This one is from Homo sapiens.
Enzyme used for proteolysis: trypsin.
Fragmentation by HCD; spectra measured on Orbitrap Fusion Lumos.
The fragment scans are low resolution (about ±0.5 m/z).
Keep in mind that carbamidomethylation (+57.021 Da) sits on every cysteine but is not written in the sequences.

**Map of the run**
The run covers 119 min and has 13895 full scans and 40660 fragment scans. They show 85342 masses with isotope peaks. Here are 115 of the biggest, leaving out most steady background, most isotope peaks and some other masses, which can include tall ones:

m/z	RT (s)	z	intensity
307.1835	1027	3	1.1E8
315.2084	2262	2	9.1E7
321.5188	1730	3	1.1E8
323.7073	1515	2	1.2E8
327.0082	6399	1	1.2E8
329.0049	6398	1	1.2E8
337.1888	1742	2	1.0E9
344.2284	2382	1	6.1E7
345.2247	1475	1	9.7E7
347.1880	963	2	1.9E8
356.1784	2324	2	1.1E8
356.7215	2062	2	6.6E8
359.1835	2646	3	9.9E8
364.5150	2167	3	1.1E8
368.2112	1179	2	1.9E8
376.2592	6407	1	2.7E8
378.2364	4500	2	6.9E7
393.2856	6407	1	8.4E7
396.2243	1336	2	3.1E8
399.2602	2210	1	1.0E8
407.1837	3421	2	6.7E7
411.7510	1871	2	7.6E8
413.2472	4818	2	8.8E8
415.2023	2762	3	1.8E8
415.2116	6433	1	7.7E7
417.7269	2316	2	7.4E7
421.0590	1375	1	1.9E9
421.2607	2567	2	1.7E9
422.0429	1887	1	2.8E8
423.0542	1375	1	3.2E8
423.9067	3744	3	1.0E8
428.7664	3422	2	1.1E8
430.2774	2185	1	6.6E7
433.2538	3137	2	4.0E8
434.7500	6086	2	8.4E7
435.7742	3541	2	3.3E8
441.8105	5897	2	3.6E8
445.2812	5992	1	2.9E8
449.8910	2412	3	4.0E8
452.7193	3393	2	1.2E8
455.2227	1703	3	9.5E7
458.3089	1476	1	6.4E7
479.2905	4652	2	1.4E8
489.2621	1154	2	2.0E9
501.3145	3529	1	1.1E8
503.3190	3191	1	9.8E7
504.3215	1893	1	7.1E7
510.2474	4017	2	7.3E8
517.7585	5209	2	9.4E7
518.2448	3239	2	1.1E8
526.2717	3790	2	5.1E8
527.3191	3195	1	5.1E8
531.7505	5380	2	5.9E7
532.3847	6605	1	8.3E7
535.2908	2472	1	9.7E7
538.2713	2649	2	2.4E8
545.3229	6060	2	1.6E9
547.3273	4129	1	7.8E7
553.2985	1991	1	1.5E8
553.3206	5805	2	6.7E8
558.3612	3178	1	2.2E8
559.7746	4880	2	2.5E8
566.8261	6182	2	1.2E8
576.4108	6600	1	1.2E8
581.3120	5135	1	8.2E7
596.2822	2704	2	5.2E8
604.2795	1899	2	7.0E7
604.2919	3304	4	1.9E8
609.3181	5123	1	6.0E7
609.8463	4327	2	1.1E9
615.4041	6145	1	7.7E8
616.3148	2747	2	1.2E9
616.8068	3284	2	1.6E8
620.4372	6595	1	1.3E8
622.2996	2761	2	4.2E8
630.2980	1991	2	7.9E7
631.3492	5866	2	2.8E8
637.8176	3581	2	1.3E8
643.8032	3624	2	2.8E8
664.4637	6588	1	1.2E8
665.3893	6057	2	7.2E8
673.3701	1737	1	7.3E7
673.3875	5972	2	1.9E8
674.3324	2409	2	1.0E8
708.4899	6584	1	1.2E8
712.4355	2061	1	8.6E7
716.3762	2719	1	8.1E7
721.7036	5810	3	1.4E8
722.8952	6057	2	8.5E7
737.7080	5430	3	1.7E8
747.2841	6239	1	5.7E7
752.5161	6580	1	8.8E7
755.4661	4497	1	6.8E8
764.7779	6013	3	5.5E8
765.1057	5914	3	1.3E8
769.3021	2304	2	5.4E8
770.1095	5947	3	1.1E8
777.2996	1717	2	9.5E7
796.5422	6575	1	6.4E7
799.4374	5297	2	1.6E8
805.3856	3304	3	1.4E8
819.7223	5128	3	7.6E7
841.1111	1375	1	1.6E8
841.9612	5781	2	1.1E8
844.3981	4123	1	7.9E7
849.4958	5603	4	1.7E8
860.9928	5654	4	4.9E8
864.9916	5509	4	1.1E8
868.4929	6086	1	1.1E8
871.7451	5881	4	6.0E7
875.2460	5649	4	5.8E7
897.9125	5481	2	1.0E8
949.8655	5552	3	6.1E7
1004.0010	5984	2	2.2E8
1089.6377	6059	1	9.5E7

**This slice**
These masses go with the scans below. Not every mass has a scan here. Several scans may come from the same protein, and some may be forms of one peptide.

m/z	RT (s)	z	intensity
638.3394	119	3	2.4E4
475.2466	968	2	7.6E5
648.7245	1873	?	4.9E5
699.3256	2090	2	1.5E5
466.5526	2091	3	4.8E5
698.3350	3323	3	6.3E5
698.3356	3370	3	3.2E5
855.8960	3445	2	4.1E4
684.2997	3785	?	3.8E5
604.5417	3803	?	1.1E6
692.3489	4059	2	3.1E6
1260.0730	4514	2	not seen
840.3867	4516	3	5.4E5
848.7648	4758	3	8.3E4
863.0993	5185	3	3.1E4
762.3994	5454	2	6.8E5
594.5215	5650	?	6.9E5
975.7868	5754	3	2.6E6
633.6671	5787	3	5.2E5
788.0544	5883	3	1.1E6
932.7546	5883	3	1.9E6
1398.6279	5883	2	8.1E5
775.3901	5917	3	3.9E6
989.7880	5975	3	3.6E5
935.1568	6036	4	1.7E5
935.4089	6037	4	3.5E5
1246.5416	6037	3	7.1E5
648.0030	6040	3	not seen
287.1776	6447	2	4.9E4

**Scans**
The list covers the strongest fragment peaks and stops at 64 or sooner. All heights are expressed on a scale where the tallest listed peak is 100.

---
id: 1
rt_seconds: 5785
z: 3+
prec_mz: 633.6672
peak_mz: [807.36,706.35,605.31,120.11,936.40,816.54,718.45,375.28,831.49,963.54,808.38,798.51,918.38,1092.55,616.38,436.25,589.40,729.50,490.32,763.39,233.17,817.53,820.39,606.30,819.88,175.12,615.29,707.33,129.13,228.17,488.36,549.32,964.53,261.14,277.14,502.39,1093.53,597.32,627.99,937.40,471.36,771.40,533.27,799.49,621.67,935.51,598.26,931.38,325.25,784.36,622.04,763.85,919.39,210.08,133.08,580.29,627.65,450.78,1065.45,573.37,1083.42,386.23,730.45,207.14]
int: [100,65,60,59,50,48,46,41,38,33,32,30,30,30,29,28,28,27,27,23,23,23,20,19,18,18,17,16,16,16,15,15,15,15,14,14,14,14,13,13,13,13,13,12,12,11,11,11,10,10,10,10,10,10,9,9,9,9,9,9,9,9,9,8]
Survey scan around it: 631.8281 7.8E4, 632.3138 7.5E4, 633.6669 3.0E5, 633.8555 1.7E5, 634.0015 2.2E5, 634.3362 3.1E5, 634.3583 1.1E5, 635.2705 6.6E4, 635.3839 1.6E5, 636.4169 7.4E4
Best candidate: KLFIGGLSFETTDDSLR (prob. 99%)
Protein: Heterogeneous nuclear ribonucleoprotein A3 (HNRNPA3, P51991)
Labelled peaks: 175.12 y1 | 375.28 y3 | 490.32 y4 | 605.31 y5 | 706.35 y6 | 807.36 y7 | 936.40 y8 | 1083.42 y9 | 502.39 b4 | 616.38 b6 | 729.50 b7 | 816.54 b8 | 963.54 b9 | 1092.55 b10 | 597.32 b11++ | 1065.45 y9-H2O | 798.51 b8-H2O | 627.99 precursor-H2O+++ | 120.11 Imm-F | 606.30 y5 isotope | 707.33 y6 isotope | 730.45 b7 isotope | 799.49 b8-H2O isotope | 808.38 y7 isotope | 817.53 b8 isotope | 937.40 y8 isotope | 964.53 b9 isotope | 1093.53 b10 isotope

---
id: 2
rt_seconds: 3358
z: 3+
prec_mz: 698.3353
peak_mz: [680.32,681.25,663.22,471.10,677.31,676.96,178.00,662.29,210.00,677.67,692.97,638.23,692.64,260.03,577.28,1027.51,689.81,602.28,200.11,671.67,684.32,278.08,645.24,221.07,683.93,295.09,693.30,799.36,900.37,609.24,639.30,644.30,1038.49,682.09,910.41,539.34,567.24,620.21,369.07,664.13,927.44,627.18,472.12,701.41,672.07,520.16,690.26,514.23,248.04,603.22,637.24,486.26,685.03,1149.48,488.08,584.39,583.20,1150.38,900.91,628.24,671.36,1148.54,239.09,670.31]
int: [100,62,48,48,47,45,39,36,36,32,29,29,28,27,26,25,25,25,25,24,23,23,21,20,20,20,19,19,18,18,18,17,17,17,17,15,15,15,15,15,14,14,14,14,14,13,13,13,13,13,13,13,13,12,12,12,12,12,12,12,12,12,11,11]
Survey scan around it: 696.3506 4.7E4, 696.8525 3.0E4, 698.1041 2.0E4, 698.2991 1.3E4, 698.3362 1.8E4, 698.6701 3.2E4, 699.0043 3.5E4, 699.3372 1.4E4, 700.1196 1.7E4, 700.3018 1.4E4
Best candidate: [+43.0058]-RPLEMEQQQAYRPEM[+15.9949]K (prob. 35%)
Protein: Heterogeneous nuclear ribonucleoprotein U-like protein 1 (HNRNPUL1, Q9BUJ2), if the peptide is right
Labelled peaks: 520.16 y4 | 910.41 y7 | 1038.49 y8 | 200.11 b1 | 539.34 b4 | 670.31 b5 | 799.36 b6 | 927.44 b7 | 900.37 b14++ | 692.64 precursor-H2O+++

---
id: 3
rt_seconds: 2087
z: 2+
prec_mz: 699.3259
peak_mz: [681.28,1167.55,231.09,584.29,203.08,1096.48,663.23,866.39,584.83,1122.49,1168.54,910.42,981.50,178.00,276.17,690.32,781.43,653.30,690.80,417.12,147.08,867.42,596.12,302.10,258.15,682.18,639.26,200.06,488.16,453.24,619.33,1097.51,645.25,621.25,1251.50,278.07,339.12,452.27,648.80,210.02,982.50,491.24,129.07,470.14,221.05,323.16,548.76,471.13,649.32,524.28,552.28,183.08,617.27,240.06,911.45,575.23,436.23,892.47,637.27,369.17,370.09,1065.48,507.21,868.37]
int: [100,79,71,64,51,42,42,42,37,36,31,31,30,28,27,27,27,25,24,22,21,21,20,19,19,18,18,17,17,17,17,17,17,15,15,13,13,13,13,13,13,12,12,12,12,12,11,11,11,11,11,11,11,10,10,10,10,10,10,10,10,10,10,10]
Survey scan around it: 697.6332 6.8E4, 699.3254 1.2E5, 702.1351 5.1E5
Best candidate: TEADAEKTFEEK (prob. 99%)
Protein: Nucleolin (NCL, P19338)
Labelled peaks: 147.08 y1 | 276.17 y2 | 552.28 y4 | 653.30 y5 | 781.43 y6 | 910.42 y7 | 981.50 y8 | 491.24 y8++ | 1096.48 y9 | 548.76 y9++ | 1167.55 y10 | 584.29 y10++ | 648.80 y11++ | 231.09 b2 | 302.10 b3 | 417.12 b4 | 488.16 b5 | 617.27 b6 | 1122.49 b10 | 1251.50 b11 | 129.07 y1-H2O | 258.15 y2-H2O | 892.47 y7-H2O | 470.14 b5-H2O | 203.08 a2 | 690.32 precursor-H2O++ | 911.45 y7 isotope | 982.50 y8 isotope | 1097.51 y9 isotope | 1168.54 y10 isotope

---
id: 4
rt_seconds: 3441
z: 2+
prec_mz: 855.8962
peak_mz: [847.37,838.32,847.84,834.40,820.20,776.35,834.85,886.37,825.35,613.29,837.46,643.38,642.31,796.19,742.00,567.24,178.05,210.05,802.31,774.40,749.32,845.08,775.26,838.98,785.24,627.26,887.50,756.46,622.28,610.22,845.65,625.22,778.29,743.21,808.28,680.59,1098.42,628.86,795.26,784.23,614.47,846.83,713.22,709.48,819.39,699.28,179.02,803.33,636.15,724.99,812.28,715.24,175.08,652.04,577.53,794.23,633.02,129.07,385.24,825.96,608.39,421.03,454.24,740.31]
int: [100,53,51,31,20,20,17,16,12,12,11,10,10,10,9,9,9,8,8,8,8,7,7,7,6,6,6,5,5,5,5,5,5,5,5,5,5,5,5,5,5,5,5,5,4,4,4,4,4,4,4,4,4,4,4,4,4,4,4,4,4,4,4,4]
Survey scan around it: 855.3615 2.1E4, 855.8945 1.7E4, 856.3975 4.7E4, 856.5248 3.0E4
Best candidate: unidentified

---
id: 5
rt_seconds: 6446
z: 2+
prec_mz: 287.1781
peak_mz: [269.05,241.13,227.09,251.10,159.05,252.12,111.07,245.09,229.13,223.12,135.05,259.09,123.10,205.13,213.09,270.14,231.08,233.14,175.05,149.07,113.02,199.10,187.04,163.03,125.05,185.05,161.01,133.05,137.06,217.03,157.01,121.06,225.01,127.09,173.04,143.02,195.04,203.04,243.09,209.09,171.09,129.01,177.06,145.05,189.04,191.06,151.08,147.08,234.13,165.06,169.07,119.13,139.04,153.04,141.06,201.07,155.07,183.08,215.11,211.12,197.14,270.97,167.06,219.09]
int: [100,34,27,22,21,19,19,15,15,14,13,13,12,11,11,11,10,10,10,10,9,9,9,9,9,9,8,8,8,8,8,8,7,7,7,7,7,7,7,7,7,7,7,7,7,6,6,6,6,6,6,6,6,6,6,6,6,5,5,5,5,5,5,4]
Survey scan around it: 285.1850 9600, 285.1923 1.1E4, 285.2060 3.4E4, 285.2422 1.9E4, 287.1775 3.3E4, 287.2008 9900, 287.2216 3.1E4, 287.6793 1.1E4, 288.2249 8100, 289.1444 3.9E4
Best candidate: none found

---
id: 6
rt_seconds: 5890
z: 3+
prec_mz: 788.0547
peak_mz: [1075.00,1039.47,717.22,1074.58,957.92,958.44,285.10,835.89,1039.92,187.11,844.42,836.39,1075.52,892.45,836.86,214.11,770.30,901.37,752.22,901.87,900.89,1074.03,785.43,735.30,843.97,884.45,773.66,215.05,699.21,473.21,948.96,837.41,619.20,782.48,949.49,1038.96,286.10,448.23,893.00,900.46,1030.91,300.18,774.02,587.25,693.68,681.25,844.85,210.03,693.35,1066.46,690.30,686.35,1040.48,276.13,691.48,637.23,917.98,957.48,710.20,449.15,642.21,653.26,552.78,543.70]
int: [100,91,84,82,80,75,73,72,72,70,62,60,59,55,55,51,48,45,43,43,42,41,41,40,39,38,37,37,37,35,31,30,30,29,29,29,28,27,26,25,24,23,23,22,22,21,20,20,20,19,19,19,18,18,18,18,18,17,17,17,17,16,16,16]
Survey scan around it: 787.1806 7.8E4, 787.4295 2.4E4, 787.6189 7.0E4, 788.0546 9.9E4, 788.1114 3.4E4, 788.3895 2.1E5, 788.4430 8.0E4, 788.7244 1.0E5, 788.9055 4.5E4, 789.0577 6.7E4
Best candidate: [+43.0058]-GIAYIEFKTEADAEKTFEEK (prob. 85%)
Protein: Nucleolin (NCL, P19338)
Labelled peaks: 276.13 y2 | 653.26 y5 | 699.21 y12++ | 901.37 y15++ | 957.92 y16++ | 1039.47 y17++ | 693.68 y17+++ | 1075.00 y18++ | 717.22 y18+++ | 214.11 b2 | 285.10 b3 | 448.23 b4 | 690.30 b6 | 1066.46 b9

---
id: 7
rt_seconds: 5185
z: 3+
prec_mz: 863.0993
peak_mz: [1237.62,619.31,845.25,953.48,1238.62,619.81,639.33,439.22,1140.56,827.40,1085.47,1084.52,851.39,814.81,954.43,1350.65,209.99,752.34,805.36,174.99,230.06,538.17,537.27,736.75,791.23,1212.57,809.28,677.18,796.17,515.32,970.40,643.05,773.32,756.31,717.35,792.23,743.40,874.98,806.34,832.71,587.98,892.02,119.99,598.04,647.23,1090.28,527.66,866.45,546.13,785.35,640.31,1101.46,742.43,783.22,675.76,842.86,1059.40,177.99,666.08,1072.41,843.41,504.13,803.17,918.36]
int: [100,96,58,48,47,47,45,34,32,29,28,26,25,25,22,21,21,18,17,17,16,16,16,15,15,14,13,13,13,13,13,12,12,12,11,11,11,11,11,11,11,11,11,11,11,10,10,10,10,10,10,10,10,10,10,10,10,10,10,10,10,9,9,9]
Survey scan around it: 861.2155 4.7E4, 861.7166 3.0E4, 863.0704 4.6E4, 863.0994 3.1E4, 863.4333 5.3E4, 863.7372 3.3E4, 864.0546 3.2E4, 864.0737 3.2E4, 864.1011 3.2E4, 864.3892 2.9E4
Best candidate: [+43.0058]-TEM[+15.9949]KQGAPTSFLPPEASQLKPDR (prob. 75%)
Protein: Heterogeneous nuclear ribonucleoprotein U-like protein 1 (HNRNPUL1, Q9BUJ2), if the peptide is right
Labelled peaks: 174.99 y1 | 515.32 y4 | 756.31 y6 | 843.41 y7 | 1140.56 y10 | 1237.62 y11 | 892.02 y16++ | 1084.52 y20++ | 677.18 b5 | 805.36 b7 | 773.32 b14++ | 1072.41 b10-H2O | 619.31 y11++ or b11++ | 675.76 b12++ or y12++ | 1350.65 b12 or y12 | 119.99 Imm-F | 806.34 b7 isotope | 1238.62 y11 isotope

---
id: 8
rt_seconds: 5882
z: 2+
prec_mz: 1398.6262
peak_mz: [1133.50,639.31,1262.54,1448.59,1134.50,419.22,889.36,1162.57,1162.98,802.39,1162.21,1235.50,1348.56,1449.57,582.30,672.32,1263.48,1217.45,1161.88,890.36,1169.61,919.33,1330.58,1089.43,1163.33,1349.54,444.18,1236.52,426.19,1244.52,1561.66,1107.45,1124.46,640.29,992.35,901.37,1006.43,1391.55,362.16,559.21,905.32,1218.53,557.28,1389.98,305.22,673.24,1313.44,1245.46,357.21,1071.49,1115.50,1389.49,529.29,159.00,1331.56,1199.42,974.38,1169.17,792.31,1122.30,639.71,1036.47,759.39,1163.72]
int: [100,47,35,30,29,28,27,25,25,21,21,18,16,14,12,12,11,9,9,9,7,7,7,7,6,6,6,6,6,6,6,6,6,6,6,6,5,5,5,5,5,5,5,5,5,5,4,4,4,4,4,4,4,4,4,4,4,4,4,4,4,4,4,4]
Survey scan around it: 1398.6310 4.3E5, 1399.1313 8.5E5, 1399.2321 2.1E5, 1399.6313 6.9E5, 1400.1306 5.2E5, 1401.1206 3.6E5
Best candidate: IGWSLDSCSTQLGEEPFSYGYGGTGK (prob. 99%)
Protein: Heterogeneous nuclear ribonucleoprotein U-like protein 1 (HNRNPUL1, Q9BUJ2)
Labelled peaks: 305.22 y3 | 362.16 y4 | 419.22 y5 | 582.30 y6 | 639.31 y7 | 802.39 y8 | 889.36 y9 | 1036.47 y10 | 1133.50 y11 | 1262.54 y12 | 1391.55 y13 | 1448.59 y14 | 1561.66 y15 | 357.21 b3 | 444.18 b4 | 557.28 b5 | 672.32 b6 | 759.39 b7 | 919.33 b8 | 1006.43 b9 | 1107.45 b10 | 1235.50 b11 | 1348.56 b12 | 1115.50 y11-H2O | 1244.52 y12-H2O | 426.19 b4-H2O | 901.37 b8-H2O | 1089.43 b10-H2O | 1217.45 b11-H2O | 1330.58 b12-H2O | 529.29 a5 | 159.00 Imm-W | 673.24 b6 isotope | 890.36 y9 isotope | 1134.50 y11 isotope | 1236.52 b11 isotope | 1263.48 y12 isotope | 1349.54 b12 isotope | 1449.57 y14 isotope

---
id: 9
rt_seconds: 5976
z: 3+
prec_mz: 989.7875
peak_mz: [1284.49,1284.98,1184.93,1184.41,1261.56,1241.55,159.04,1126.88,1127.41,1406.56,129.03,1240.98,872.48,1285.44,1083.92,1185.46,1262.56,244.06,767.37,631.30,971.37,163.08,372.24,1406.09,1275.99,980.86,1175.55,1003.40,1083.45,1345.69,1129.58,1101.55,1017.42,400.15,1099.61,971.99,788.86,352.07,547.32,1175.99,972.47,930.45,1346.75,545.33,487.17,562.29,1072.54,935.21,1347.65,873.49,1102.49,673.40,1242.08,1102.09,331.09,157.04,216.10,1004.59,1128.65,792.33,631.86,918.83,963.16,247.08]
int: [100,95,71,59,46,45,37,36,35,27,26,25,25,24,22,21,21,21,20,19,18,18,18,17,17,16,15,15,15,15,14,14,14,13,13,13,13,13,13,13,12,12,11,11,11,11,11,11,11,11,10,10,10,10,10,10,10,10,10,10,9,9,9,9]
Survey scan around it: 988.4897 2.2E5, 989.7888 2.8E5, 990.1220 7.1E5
Best candidate: [+43.0058]-IGWSLDSCSTQLGEEPFSYGYGGTGKK (prob. 70%)
Protein: Heterogeneous nuclear ribonucleoprotein U-like protein 1 (HNRNPUL1, Q9BUJ2), if the peptide is right
Labelled peaks: 547.32 y6 | 767.37 y8 | 930.45 y9 | 1017.42 y10 | 1261.56 y12 | 631.30 y12++ | 788.86 y15++ | 1003.40 y19++ | 1083.92 y20++ | 1126.88 y21++ | 1184.93 y22++ | 1241.55 y23++ | 1284.49 y24++ | 1406.56 y26++ | 157.04 b1 | 400.15 b3 | 487.17 b4 | 1129.58 b20++ | 372.24 a3 | 129.03 a1 or y1-H2O | 159.04 Imm-W | 1262.56 y12 isotope

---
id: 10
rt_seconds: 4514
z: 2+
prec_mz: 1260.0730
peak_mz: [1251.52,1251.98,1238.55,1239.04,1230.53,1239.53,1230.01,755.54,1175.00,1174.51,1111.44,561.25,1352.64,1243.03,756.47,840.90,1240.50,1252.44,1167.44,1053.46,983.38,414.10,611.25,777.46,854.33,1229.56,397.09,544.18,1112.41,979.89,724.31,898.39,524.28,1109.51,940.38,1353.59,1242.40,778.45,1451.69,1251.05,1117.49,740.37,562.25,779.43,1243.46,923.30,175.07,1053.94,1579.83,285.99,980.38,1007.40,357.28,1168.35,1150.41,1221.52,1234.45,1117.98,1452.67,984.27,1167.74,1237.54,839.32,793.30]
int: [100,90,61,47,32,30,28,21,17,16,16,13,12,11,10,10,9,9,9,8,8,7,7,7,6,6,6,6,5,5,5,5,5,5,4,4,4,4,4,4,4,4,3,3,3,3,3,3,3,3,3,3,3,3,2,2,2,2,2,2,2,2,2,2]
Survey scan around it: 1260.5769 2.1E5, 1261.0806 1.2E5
Best candidate: [+43.0058]-QNQFYDTQVIKQENESGYER (prob. 90%)
Protein: Heterogeneous nuclear ribonucleoprotein U-like protein 1 (HNRNPUL1, Q9BUJ2)
Labelled peaks: 175.07 y1 | 524.28 y4 | 611.25 y5 | 740.37 y6 | 854.33 y7 | 983.38 y8 | 1111.44 y9 | 1239.53 y10 | 1352.64 y11 | 1451.69 y12 | 1579.83 y13 | 840.90 y14++ | 898.39 y15++ | 979.89 y16++ | 1053.46 y17++ | 1117.49 y18++ | 1175.00 y19++ | 285.99 b2 | 414.10 b3 | 561.25 b4 | 724.31 b5 | 839.32 b6 | 940.38 b7 | 1167.44 b9 | 1221.52 y10-H2O | 397.09 b3-NH3 | 544.18 b4-NH3 | 923.30 b7-NH3 | 1150.41 b9-NH3 | 1251.52 precursor-H2O++ | 1251.98 precursor-NH3++ | 562.25 b4 isotope | 984.27 y8 isotope | 1112.41 y9 isotope | 1240.50 y10 isotope | 1353.59 y11 isotope | 1452.67 y12 isotope

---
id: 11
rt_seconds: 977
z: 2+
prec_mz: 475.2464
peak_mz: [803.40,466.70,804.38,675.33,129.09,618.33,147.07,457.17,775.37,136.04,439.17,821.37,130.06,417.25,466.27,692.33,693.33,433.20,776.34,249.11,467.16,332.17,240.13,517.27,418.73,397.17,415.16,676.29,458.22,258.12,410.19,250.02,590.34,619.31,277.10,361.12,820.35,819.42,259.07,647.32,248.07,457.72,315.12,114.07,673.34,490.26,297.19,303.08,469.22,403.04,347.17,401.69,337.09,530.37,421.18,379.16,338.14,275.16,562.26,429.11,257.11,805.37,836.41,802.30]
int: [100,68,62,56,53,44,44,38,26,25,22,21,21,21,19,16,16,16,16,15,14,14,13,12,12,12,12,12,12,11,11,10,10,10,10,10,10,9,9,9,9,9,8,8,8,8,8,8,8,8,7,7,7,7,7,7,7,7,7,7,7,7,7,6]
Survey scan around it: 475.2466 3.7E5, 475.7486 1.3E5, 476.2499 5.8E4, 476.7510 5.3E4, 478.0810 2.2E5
Best candidate: [+42.0106]-AYRGQGQK (prob. 99%)
Protein: Small nuclear ribonucleoprotein E (SNRPE, P62304)
Labelled peaks: 147.07 y1 | 275.16 y2 | 332.17 y3 | 517.27 y5 | 673.34 y6 | 337.09 y6++ | 836.41 y7 | 418.73 y7++ | 114.07 b1 | 277.10 b2 | 433.20 b3 | 490.26 b4 | 618.33 b5 | 675.33 b6 | 803.40 b7 | 129.09 y1-H2O | 257.11 y2-H2O | 258.12 y2-NH3 | 315.12 y3-NH3 | 819.42 y7-NH3 | 415.16 b3-H2O | 249.11 a2 | 590.34 a5 | 647.32 a6 | 775.37 a7 | 466.70 precursor-H2O++ | 136.04 Imm-Y | 619.31 b5 isotope | 676.29 b6 isotope | 804.38 b7 isotope

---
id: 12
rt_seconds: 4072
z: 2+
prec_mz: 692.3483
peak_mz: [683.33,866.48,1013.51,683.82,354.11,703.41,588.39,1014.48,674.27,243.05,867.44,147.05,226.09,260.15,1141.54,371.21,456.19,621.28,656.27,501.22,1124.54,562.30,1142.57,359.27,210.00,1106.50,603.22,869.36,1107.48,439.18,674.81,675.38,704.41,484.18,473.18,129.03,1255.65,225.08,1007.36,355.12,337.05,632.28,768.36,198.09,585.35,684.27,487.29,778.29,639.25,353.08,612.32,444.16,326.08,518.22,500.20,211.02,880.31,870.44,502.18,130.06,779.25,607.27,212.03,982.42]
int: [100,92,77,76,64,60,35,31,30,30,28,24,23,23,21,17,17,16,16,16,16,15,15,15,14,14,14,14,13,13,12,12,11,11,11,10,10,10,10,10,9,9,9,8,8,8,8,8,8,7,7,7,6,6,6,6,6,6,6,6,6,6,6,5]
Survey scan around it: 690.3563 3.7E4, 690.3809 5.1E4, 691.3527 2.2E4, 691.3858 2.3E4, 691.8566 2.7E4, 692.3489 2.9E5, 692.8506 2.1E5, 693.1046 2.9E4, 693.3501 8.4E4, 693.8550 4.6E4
Best candidate: QNQFYDTQVIK (prob. 99%)
Protein: Heterogeneous nuclear ribonucleoprotein U-like protein 1 (HNRNPUL1, Q9BUJ2)
Labelled peaks: 147.05 y1 | 260.15 y2 | 359.27 y3 | 487.29 y4 | 588.39 y5 | 703.41 y6 | 866.48 y7 | 1013.51 y8 | 1141.54 y9 | 1255.65 y10 | 243.05 b2 | 371.21 b3 | 518.22 b4 | 1124.54 b9 | 129.03 y1-H2O | 562.30 y9-H2O++ | 225.08 b2-H2O | 226.09 b2-NH3 | 353.08 b3-H2O | 354.11 b3-NH3 | 500.20 b4-H2O | 501.22 b4-NH3 | 778.29 b6-H2O | 880.31 b7-NH3 | 1007.36 b8-H2O | 1106.50 b9-H2O | 768.36 a6 | 869.36 a7 | 683.33 precursor-H2O++ | 355.12 b3-NH3 isotope | 502.18 b4-NH3 isotope | 704.41 y6 isotope | 867.44 y7 isotope | 1014.48 y8 isotope | 1142.57 y9 isotope

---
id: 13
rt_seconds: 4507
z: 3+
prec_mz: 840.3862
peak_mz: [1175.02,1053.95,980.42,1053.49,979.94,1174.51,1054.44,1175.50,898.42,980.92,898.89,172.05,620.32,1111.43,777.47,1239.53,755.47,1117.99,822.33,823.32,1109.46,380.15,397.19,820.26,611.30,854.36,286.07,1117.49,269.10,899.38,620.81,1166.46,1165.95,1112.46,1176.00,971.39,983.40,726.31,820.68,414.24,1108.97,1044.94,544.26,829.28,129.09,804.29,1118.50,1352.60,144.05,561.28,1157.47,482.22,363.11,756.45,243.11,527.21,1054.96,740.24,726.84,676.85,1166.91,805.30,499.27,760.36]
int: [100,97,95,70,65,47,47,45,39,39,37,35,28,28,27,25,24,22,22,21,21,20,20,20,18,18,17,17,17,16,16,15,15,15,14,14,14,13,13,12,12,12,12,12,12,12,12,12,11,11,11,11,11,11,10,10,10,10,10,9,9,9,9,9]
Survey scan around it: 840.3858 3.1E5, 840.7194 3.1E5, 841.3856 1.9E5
The same neutral mass as scan 10, in a different charge state and at about the same time. Shared peaks include scan 10's y8, y9, y10, y11, y15++, y17++, y18++ and y19++.
Best candidate: [+43.0058]-QNQFYDTQVIKQENESGYER (prob. 90%)
Protein: Heterogeneous nuclear ribonucleoprotein U-like protein 1 (HNRNPUL1, Q9BUJ2)
Labelled peaks: 611.30 y5 | 740.24 y6 | 854.36 y7 | 983.40 y8 | 1111.43 y9 | 1239.53 y10 | 620.32 y10++ | 1352.60 y11 | 676.85 y11++ | 726.31 y12++ | 898.42 y15++ | 980.42 y16++ | 1053.95 y17++ | 1117.99 y18++ | 1175.02 y19++ | 172.05 b1 | 286.07 b2 | 414.24 b3 | 561.28 b4 | 269.10 b2-NH3 | 397.19 b3-NH3 | 544.26 b4-NH3 | 822.33 b6-NH3 | 144.05 a1 | 1112.46 y9 isotope

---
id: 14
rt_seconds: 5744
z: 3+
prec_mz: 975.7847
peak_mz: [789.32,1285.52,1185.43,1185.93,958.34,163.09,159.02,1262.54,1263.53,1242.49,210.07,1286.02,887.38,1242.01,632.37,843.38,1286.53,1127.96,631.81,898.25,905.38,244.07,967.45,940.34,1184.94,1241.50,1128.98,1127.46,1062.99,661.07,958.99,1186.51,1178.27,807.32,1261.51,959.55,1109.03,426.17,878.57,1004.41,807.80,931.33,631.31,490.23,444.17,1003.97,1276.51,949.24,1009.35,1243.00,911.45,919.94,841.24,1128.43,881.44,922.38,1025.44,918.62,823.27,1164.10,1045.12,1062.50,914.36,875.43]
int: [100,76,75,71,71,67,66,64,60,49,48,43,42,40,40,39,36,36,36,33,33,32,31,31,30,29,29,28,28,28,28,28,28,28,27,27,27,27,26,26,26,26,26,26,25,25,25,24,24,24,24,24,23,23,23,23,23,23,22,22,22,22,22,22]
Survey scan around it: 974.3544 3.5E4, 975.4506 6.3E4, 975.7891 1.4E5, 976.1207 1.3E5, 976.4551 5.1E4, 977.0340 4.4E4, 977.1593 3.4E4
Best candidate: no reliable match

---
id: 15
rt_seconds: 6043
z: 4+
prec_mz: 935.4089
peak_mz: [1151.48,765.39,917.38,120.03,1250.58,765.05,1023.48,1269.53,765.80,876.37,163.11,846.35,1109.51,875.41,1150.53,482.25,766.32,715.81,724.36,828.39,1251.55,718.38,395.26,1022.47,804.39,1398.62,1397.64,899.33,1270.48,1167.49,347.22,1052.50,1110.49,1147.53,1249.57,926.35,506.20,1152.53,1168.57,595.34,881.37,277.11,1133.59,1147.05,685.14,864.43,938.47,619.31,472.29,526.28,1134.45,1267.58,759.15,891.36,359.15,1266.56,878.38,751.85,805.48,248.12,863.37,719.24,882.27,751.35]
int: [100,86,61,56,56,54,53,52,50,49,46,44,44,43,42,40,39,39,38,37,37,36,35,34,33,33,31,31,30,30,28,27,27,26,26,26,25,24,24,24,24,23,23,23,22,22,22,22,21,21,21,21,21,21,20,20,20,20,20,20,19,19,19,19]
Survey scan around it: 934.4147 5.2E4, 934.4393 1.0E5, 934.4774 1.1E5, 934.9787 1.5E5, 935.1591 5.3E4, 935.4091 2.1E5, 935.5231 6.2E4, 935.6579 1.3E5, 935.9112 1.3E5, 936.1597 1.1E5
Best candidate: FENYGDKFAENDVIGCFADFECGNDVELSFTK as its M+1 isotope (prob. 90%)
Protein: Heterogeneous nuclear ribonucleoprotein U-like protein 1 (HNRNPUL1, Q9BUJ2)
Labelled peaks: 248.12 y2 | 395.26 y3 | 482.25 y4 | 595.34 y5 | 724.36 y6 | 938.47 y8 | 1052.50 y9 | 1109.51 y10 | 1269.53 y11 | 1398.62 y12 | 277.11 b2 | 715.81 b12++ | 765.39 b13++ | 120.03 Imm-F | 1110.49 y10 isotope | 1270.48 y11 isotope

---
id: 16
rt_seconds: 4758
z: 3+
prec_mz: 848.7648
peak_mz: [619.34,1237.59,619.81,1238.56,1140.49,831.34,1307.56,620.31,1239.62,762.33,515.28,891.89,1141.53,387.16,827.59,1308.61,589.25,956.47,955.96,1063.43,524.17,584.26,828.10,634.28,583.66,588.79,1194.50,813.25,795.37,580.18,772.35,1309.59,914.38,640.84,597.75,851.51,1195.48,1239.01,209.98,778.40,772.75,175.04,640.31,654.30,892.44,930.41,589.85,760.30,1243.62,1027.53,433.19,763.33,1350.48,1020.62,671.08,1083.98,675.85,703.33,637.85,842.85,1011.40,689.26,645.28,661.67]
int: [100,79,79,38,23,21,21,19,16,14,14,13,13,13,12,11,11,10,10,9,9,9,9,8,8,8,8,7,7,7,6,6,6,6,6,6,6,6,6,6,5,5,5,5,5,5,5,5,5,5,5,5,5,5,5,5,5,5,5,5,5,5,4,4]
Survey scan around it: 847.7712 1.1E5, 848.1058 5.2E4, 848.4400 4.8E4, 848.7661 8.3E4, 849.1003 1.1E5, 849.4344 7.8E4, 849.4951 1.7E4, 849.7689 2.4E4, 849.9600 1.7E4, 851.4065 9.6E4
Best candidate: TEM[+15.9949]KQGAPTSFLPPEASQLKPDR (prob. 99%)
Protein: Heterogeneous nuclear ribonucleoprotein U-like protein 1 (HNRNPUL1, Q9BUJ2)
Labelled peaks: 175.04 y1 | 387.16 y3 | 515.28 y4 | 914.38 y8 | 1140.49 y10 | 1237.59 y11 | 619.34 y11++ | 675.85 y12++ | 891.89 y16++ | 956.47 y18++ | 1083.98 y20++ | 634.28 b5 | 762.33 b7 | 524.17 b10++ | 1194.50 b11 | 597.75 b11++ | 1307.56 b12 | 654.30 b12++ | 851.51 b16++ | 588.79 b11-H2O++ | 645.28 b12-H2O++ | 831.34 a8 | 763.33 b7 isotope | 1141.53 y10 isotope | 1195.48 b11 isotope | 1238.56 y11 isotope | 1308.61 b12 isotope

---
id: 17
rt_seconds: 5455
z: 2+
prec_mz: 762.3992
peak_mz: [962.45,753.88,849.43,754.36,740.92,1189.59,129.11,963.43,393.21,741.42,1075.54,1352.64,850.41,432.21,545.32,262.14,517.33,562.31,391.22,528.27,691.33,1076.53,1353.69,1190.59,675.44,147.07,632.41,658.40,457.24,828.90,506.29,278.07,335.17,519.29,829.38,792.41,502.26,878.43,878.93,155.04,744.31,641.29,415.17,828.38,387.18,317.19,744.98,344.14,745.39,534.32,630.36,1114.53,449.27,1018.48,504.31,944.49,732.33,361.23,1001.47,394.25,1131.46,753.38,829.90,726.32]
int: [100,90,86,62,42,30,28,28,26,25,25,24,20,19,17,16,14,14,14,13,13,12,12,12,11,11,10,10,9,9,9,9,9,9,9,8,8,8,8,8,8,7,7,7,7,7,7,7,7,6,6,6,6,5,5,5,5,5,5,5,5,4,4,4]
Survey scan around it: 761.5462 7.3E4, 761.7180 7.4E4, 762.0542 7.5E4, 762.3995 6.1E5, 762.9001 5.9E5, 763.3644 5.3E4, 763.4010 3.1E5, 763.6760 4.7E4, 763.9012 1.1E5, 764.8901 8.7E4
Best candidate: [+43.0058]-KYNILGTNAIMDK (prob. 90%)
Protein: Heterogeneous nuclear ribonucleoprotein U-like protein 1 (HNRNPUL1, Q9BUJ2)
Labelled peaks: 147.07 y1 | 262.14 y2 | 393.21 y3 | 506.29 y4 | 691.33 y6 | 792.41 y7 | 849.43 y8 | 962.45 y9 | 1075.54 y10 | 1189.59 y11 | 1352.64 y12 | 335.17 b2 | 449.27 b3 | 562.31 b4 | 675.44 b5 | 732.33 b6 | 1018.48 b9 | 1131.46 b10 | 129.11 y1-H2O | 944.49 y9-H2O | 317.19 b2-H2O | 432.21 b3-NH3 | 545.32 b4-NH3 | 658.40 b5-NH3 | 1001.47 b9-NH3 | 1114.53 b10-NH3 | 534.32 a4 | 753.88 precursor-H2O++ | 754.36 precursor-NH3++ | 394.25 y3 isotope | 850.41 y8 isotope | 963.43 y9 isotope | 1076.53 y10 isotope | 1190.59 y11 isotope | 1353.69 y12 isotope

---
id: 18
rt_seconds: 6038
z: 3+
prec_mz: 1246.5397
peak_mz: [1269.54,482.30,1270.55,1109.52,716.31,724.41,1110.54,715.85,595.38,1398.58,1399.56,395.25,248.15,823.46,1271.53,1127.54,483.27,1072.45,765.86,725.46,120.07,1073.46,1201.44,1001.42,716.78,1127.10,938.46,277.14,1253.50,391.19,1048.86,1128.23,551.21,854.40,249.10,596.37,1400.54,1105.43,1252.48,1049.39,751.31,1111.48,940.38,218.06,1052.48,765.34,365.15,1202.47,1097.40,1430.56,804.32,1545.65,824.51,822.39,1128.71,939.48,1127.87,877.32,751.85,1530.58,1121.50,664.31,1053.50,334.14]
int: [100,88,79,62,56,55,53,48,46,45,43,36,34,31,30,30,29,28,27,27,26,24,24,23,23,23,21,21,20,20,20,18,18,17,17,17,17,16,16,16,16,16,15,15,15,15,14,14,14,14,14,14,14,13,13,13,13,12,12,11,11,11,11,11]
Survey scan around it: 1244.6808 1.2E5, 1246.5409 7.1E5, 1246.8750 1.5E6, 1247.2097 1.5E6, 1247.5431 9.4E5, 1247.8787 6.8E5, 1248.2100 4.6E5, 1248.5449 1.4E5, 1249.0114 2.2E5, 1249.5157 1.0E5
Best candidate: FENYGDKFAENDVIGCFADFECGNDVELSFTK (prob. 99%)
Protein: Heterogeneous nuclear ribonucleoprotein U-like protein 1 (HNRNPUL1, Q9BUJ2)
Labelled peaks: 248.15 y2 | 395.25 y3 | 482.30 y4 | 595.38 y5 | 724.41 y6 | 823.46 y7 | 938.46 y8 | 1052.48 y9 | 1109.52 y10 | 1269.54 y11 | 1398.58 y12 | 1545.65 y13 | 940.38 y16++ | 1048.86 y18++ | 1105.43 y19++ | 277.14 b2 | 391.19 b3 | 854.40 b7 | 1001.42 b8 | 1072.45 b9 | 1201.44 b10 | 1430.56 b12 | 715.85 b12++ | 765.34 b13++ | 1097.40 b19++ | 1252.48 y11-NH3 | 120.07 Imm-F | 483.27 y4 isotope | 596.37 y5 isotope | 725.46 y6 isotope | 824.51 y7 isotope | 939.48 y8 isotope | 1053.50 y9 isotope | 1110.54 y10 isotope | 1202.47 b10 isotope | 1270.55 y11 isotope | 1399.56 y12 isotope

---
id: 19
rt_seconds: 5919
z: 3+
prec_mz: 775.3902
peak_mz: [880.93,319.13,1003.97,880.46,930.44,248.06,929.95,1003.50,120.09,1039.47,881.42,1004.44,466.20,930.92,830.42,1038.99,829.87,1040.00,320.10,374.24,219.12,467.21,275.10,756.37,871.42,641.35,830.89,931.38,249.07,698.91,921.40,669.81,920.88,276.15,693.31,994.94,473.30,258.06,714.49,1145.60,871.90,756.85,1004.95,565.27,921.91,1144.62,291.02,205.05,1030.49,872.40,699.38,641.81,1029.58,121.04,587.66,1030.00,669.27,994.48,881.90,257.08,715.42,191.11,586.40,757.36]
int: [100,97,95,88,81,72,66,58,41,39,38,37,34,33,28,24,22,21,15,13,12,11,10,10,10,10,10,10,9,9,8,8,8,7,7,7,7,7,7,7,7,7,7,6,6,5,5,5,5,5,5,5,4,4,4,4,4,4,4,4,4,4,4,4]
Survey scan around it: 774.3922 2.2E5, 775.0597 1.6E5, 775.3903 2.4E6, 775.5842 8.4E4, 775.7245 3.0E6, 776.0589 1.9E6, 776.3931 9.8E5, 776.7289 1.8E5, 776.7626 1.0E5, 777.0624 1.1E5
Best candidate: [+43.0058]-GFAFVTFDDHDTVDKIVVQK (prob. 85%)
Protein: Heterogeneous nuclear ribonucleoprotein A3 (HNRNPA3, P51991)
Labelled peaks: 275.10 y2 | 374.24 y3 | 473.30 y4 | 586.40 y5 | 714.49 y6 | 1029.58 y9 | 1144.62 y10 | 641.35 y11++ | 756.37 y13++ | 830.42 y14++ | 880.93 y15++ | 930.44 y16++ | 1003.97 y17++ | 1039.47 y18++ | 248.06 b2 | 319.13 b3 | 466.20 b4 | 565.27 b5 | 257.08 y2-H2O | 258.06 y2-NH3 | 871.42 y15-H2O++ | 994.48 y17-H2O++ | 1030.00 y18-H2O++ | 698.91 b12++ or y12++ | 921.40 y16-NH3++ or y16-H2O++ | 120.09 Imm-F | 467.21 b4 isotope

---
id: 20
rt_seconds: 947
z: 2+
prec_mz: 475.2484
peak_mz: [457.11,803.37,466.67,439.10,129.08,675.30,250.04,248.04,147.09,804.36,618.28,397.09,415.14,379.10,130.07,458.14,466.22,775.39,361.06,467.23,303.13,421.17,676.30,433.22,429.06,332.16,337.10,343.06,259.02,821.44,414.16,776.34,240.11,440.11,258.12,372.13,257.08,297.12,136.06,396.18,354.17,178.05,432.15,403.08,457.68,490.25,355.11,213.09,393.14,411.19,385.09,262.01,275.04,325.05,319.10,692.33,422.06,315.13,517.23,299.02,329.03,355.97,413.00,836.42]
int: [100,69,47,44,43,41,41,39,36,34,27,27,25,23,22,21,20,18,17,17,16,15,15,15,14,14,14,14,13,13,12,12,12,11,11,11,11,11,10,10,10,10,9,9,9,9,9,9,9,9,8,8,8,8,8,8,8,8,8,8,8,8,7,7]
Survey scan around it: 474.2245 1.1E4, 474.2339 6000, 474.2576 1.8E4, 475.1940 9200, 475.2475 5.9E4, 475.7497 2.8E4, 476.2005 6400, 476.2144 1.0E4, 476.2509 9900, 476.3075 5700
Same precursor as scan 11 and at about the same time. Shared peaks include scan 11's b5, b6, b7, y1, y2, y3, y5 and y7.
Best candidate: [+42.0106]-AYRGQGQK (prob. 99%)
Protein: Small nuclear ribonucleoprotein E (SNRPE, P62304)
Labelled peaks: 147.09 y1 | 275.04 y2 | 332.16 y3 | 517.23 y5 | 836.42 y7 | 433.22 b3 | 490.25 b4 | 618.28 b5 | 675.30 b6 | 803.37 b7 | 129.08 y1-H2O | 258.12 y2-NH3 | 315.13 y3-NH3 | 415.14 b3-H2O | 775.39 a7 | 259.02 b2-H2O or y5++ | 466.67 precursor-H2O++ | 136.06 Imm-Y | 676.30 b6 isotope | 804.36 b7 isotope

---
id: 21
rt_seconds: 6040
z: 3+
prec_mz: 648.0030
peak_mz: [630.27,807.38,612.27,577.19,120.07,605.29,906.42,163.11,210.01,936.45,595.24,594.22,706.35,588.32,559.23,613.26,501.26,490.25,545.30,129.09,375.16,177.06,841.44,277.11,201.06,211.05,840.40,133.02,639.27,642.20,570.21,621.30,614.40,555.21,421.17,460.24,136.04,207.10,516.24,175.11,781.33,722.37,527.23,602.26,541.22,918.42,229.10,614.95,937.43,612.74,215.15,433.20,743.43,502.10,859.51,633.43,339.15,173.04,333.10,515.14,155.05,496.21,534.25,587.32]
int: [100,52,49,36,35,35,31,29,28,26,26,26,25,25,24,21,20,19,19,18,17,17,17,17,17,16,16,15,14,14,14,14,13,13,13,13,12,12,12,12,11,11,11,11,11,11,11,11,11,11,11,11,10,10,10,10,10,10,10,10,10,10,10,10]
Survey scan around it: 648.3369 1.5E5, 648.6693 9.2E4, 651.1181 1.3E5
Best candidate: [+43.0058]-KLFIGGLSFETTDDSLR (prob. 40%)
Protein: Heterogeneous nuclear ribonucleoprotein A3 (HNRNPA3, P51991), if the peptide is right
Labelled peaks: 175.11 y1 | 375.16 y3 | 490.25 y4 | 605.29 y5 | 706.35 y6 | 807.38 y7 | 936.45 y8 | 545.30 b4 | 859.51 b8 | 587.32 y5-H2O | 841.44 b8-H2O | 120.07 Imm-F | 937.43 y8 isotope

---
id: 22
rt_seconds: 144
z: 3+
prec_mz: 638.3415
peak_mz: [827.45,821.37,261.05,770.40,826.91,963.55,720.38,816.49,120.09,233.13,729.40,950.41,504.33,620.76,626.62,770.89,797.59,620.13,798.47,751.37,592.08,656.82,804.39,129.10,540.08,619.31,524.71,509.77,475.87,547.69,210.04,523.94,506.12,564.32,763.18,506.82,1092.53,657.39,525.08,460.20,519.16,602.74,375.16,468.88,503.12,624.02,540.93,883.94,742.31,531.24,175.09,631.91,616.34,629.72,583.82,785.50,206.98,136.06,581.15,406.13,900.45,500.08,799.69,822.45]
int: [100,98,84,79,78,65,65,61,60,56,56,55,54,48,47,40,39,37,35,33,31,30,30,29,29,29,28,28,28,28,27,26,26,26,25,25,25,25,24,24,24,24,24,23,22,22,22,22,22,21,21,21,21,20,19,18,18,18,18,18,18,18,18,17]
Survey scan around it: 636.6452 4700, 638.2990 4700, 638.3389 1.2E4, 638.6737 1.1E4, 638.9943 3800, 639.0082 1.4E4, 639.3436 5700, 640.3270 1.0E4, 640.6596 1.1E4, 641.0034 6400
Best candidate: unidentified

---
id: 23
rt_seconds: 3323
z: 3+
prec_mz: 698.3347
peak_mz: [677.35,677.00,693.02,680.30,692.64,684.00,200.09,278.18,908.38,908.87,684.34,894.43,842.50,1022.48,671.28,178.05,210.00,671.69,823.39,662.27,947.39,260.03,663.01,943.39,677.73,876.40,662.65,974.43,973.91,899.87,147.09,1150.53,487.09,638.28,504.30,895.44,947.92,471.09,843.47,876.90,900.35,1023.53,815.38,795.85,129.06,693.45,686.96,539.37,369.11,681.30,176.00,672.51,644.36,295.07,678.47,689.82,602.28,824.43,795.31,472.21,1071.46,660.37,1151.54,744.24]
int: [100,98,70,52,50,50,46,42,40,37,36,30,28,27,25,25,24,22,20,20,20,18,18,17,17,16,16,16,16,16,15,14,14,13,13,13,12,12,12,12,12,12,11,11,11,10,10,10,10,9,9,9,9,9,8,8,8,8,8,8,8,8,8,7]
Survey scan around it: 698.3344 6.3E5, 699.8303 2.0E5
Best candidate: [+43.0058]-RPLEM[+15.9949]EQQQAYRPEMK (prob. 80%)
Protein: Heterogeneous nuclear ribonucleoprotein U-like protein 1 (HNRNPUL1, Q9BUJ2), if the peptide is right
Labelled peaks: 147.09 y1 | 278.18 y2 | 504.30 y4 | 660.37 y5 | 823.39 y6 | 894.43 y7 | 1022.48 y8 | 1150.53 y9 | 842.50 y13++ | 947.39 y15++ | 200.09 b1 | 539.37 b4 | 815.38 b6 | 943.39 b7 | 1071.46 b8 | 795.85 b12++ | 908.38 b14++ | 974.43 b15++ | 129.06 y1-H2O | 876.40 y7-H2O | 692.64 precursor-H2O+++ | 824.43 y6 isotope | 895.44 y7 isotope | 1023.53 y8 isotope | 1151.54 y9 isotope

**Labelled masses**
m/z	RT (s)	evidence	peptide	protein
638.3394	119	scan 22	unlabelled	-
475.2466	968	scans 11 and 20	[+42.0106]-AYRGQGQK	SNRPE
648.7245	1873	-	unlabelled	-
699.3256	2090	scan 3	TEADAEKTFEEK	NCL
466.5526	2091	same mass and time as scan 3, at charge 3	TEADAEKTFEEK	NCL
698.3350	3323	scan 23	[+43.0058]-RPLEM[+15.9949]EQQQAYRPEMK (uncertain)	HNRNPUL1, if the peptide is right
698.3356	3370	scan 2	[+43.0058]-RPLEMEQQQAYRPEM[+15.9949]K (only a guess)	HNRNPUL1, if the peptide is right
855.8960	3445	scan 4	unlabelled	-
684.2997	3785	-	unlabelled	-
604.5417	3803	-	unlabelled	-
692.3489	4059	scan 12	QNQFYDTQVIK	HNRNPUL1
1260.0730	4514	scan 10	[+43.0058]-QNQFYDTQVIKQENESGYER	HNRNPUL1
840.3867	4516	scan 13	[+43.0058]-QNQFYDTQVIKQENESGYER	HNRNPUL1
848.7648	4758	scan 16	TEM[+15.9949]KQGAPTSFLPPEASQLKPDR	HNRNPUL1
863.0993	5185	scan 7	[+43.0058]-TEM[+15.9949]KQGAPTSFLPPEASQLKPDR (uncertain)	HNRNPUL1, if the peptide is right
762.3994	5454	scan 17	[+43.0058]-KYNILGTNAIMDK	HNRNPUL1
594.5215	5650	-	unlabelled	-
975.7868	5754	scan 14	unlabelled	-
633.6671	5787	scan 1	KLFIGGLSFETTDDSLR	HNRNPA3
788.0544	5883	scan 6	[+43.0058]-GIAYIEFKTEADAEKTFEEK	NCL
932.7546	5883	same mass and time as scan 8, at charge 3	IGWSLDSCSTQLGEEPFSYGYGGTGK	HNRNPUL1
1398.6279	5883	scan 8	IGWSLDSCSTQLGEEPFSYGYGGTGK	HNRNPUL1
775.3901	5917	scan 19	[+43.0058]-GFAFVTFDDHDTVDKIVVQK	HNRNPA3
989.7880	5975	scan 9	[+43.0058]-IGWSLDSCSTQLGEEPFSYGYGGTGKK (uncertain)	HNRNPUL1, if the peptide is right
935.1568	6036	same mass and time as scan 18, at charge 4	FENYGDKFAENDVIGCFADFECGNDVELSFTK	HNRNPUL1
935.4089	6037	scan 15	FENYGDKFAENDVIGCFADFECGNDVELSFTK as its M+1 isotope	HNRNPUL1
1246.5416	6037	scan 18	FENYGDKFAENDVIGCFADFECGNDVELSFTK	HNRNPUL1
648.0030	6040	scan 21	[+43.0058]-KLFIGGLSFETTDDSLR (only a guess)	HNRNPA3, if the peptide is right
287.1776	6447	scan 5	unlabelled	-

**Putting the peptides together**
- Scans 1 and 19: 2 peptides of Heterogeneous nuclear ribonucleoprotein A3 (HNRNPA3, P51991). These scans cover residues 36-52 and 168-187 of its 378 residues. Scan 21 may belong here too.
- Scans 3 and 6: 2 peptides of Nucleolin (NCL, P19338). These scans cover residues 430-449 of its 710 residues.
- Scans 8, 10, 12, 13, 15, 16, 17 and 18: 6 peptides of Heterogeneous nuclear ribonucleoprotein U-like protein 1 (HNRNPUL1, Q9BUJ2). These scans cover residues 107-126, 143-165, 284-309, 316-347 and 449-461 of its 856 residues. Scans 2, 7, 9 and 23 may belong here too.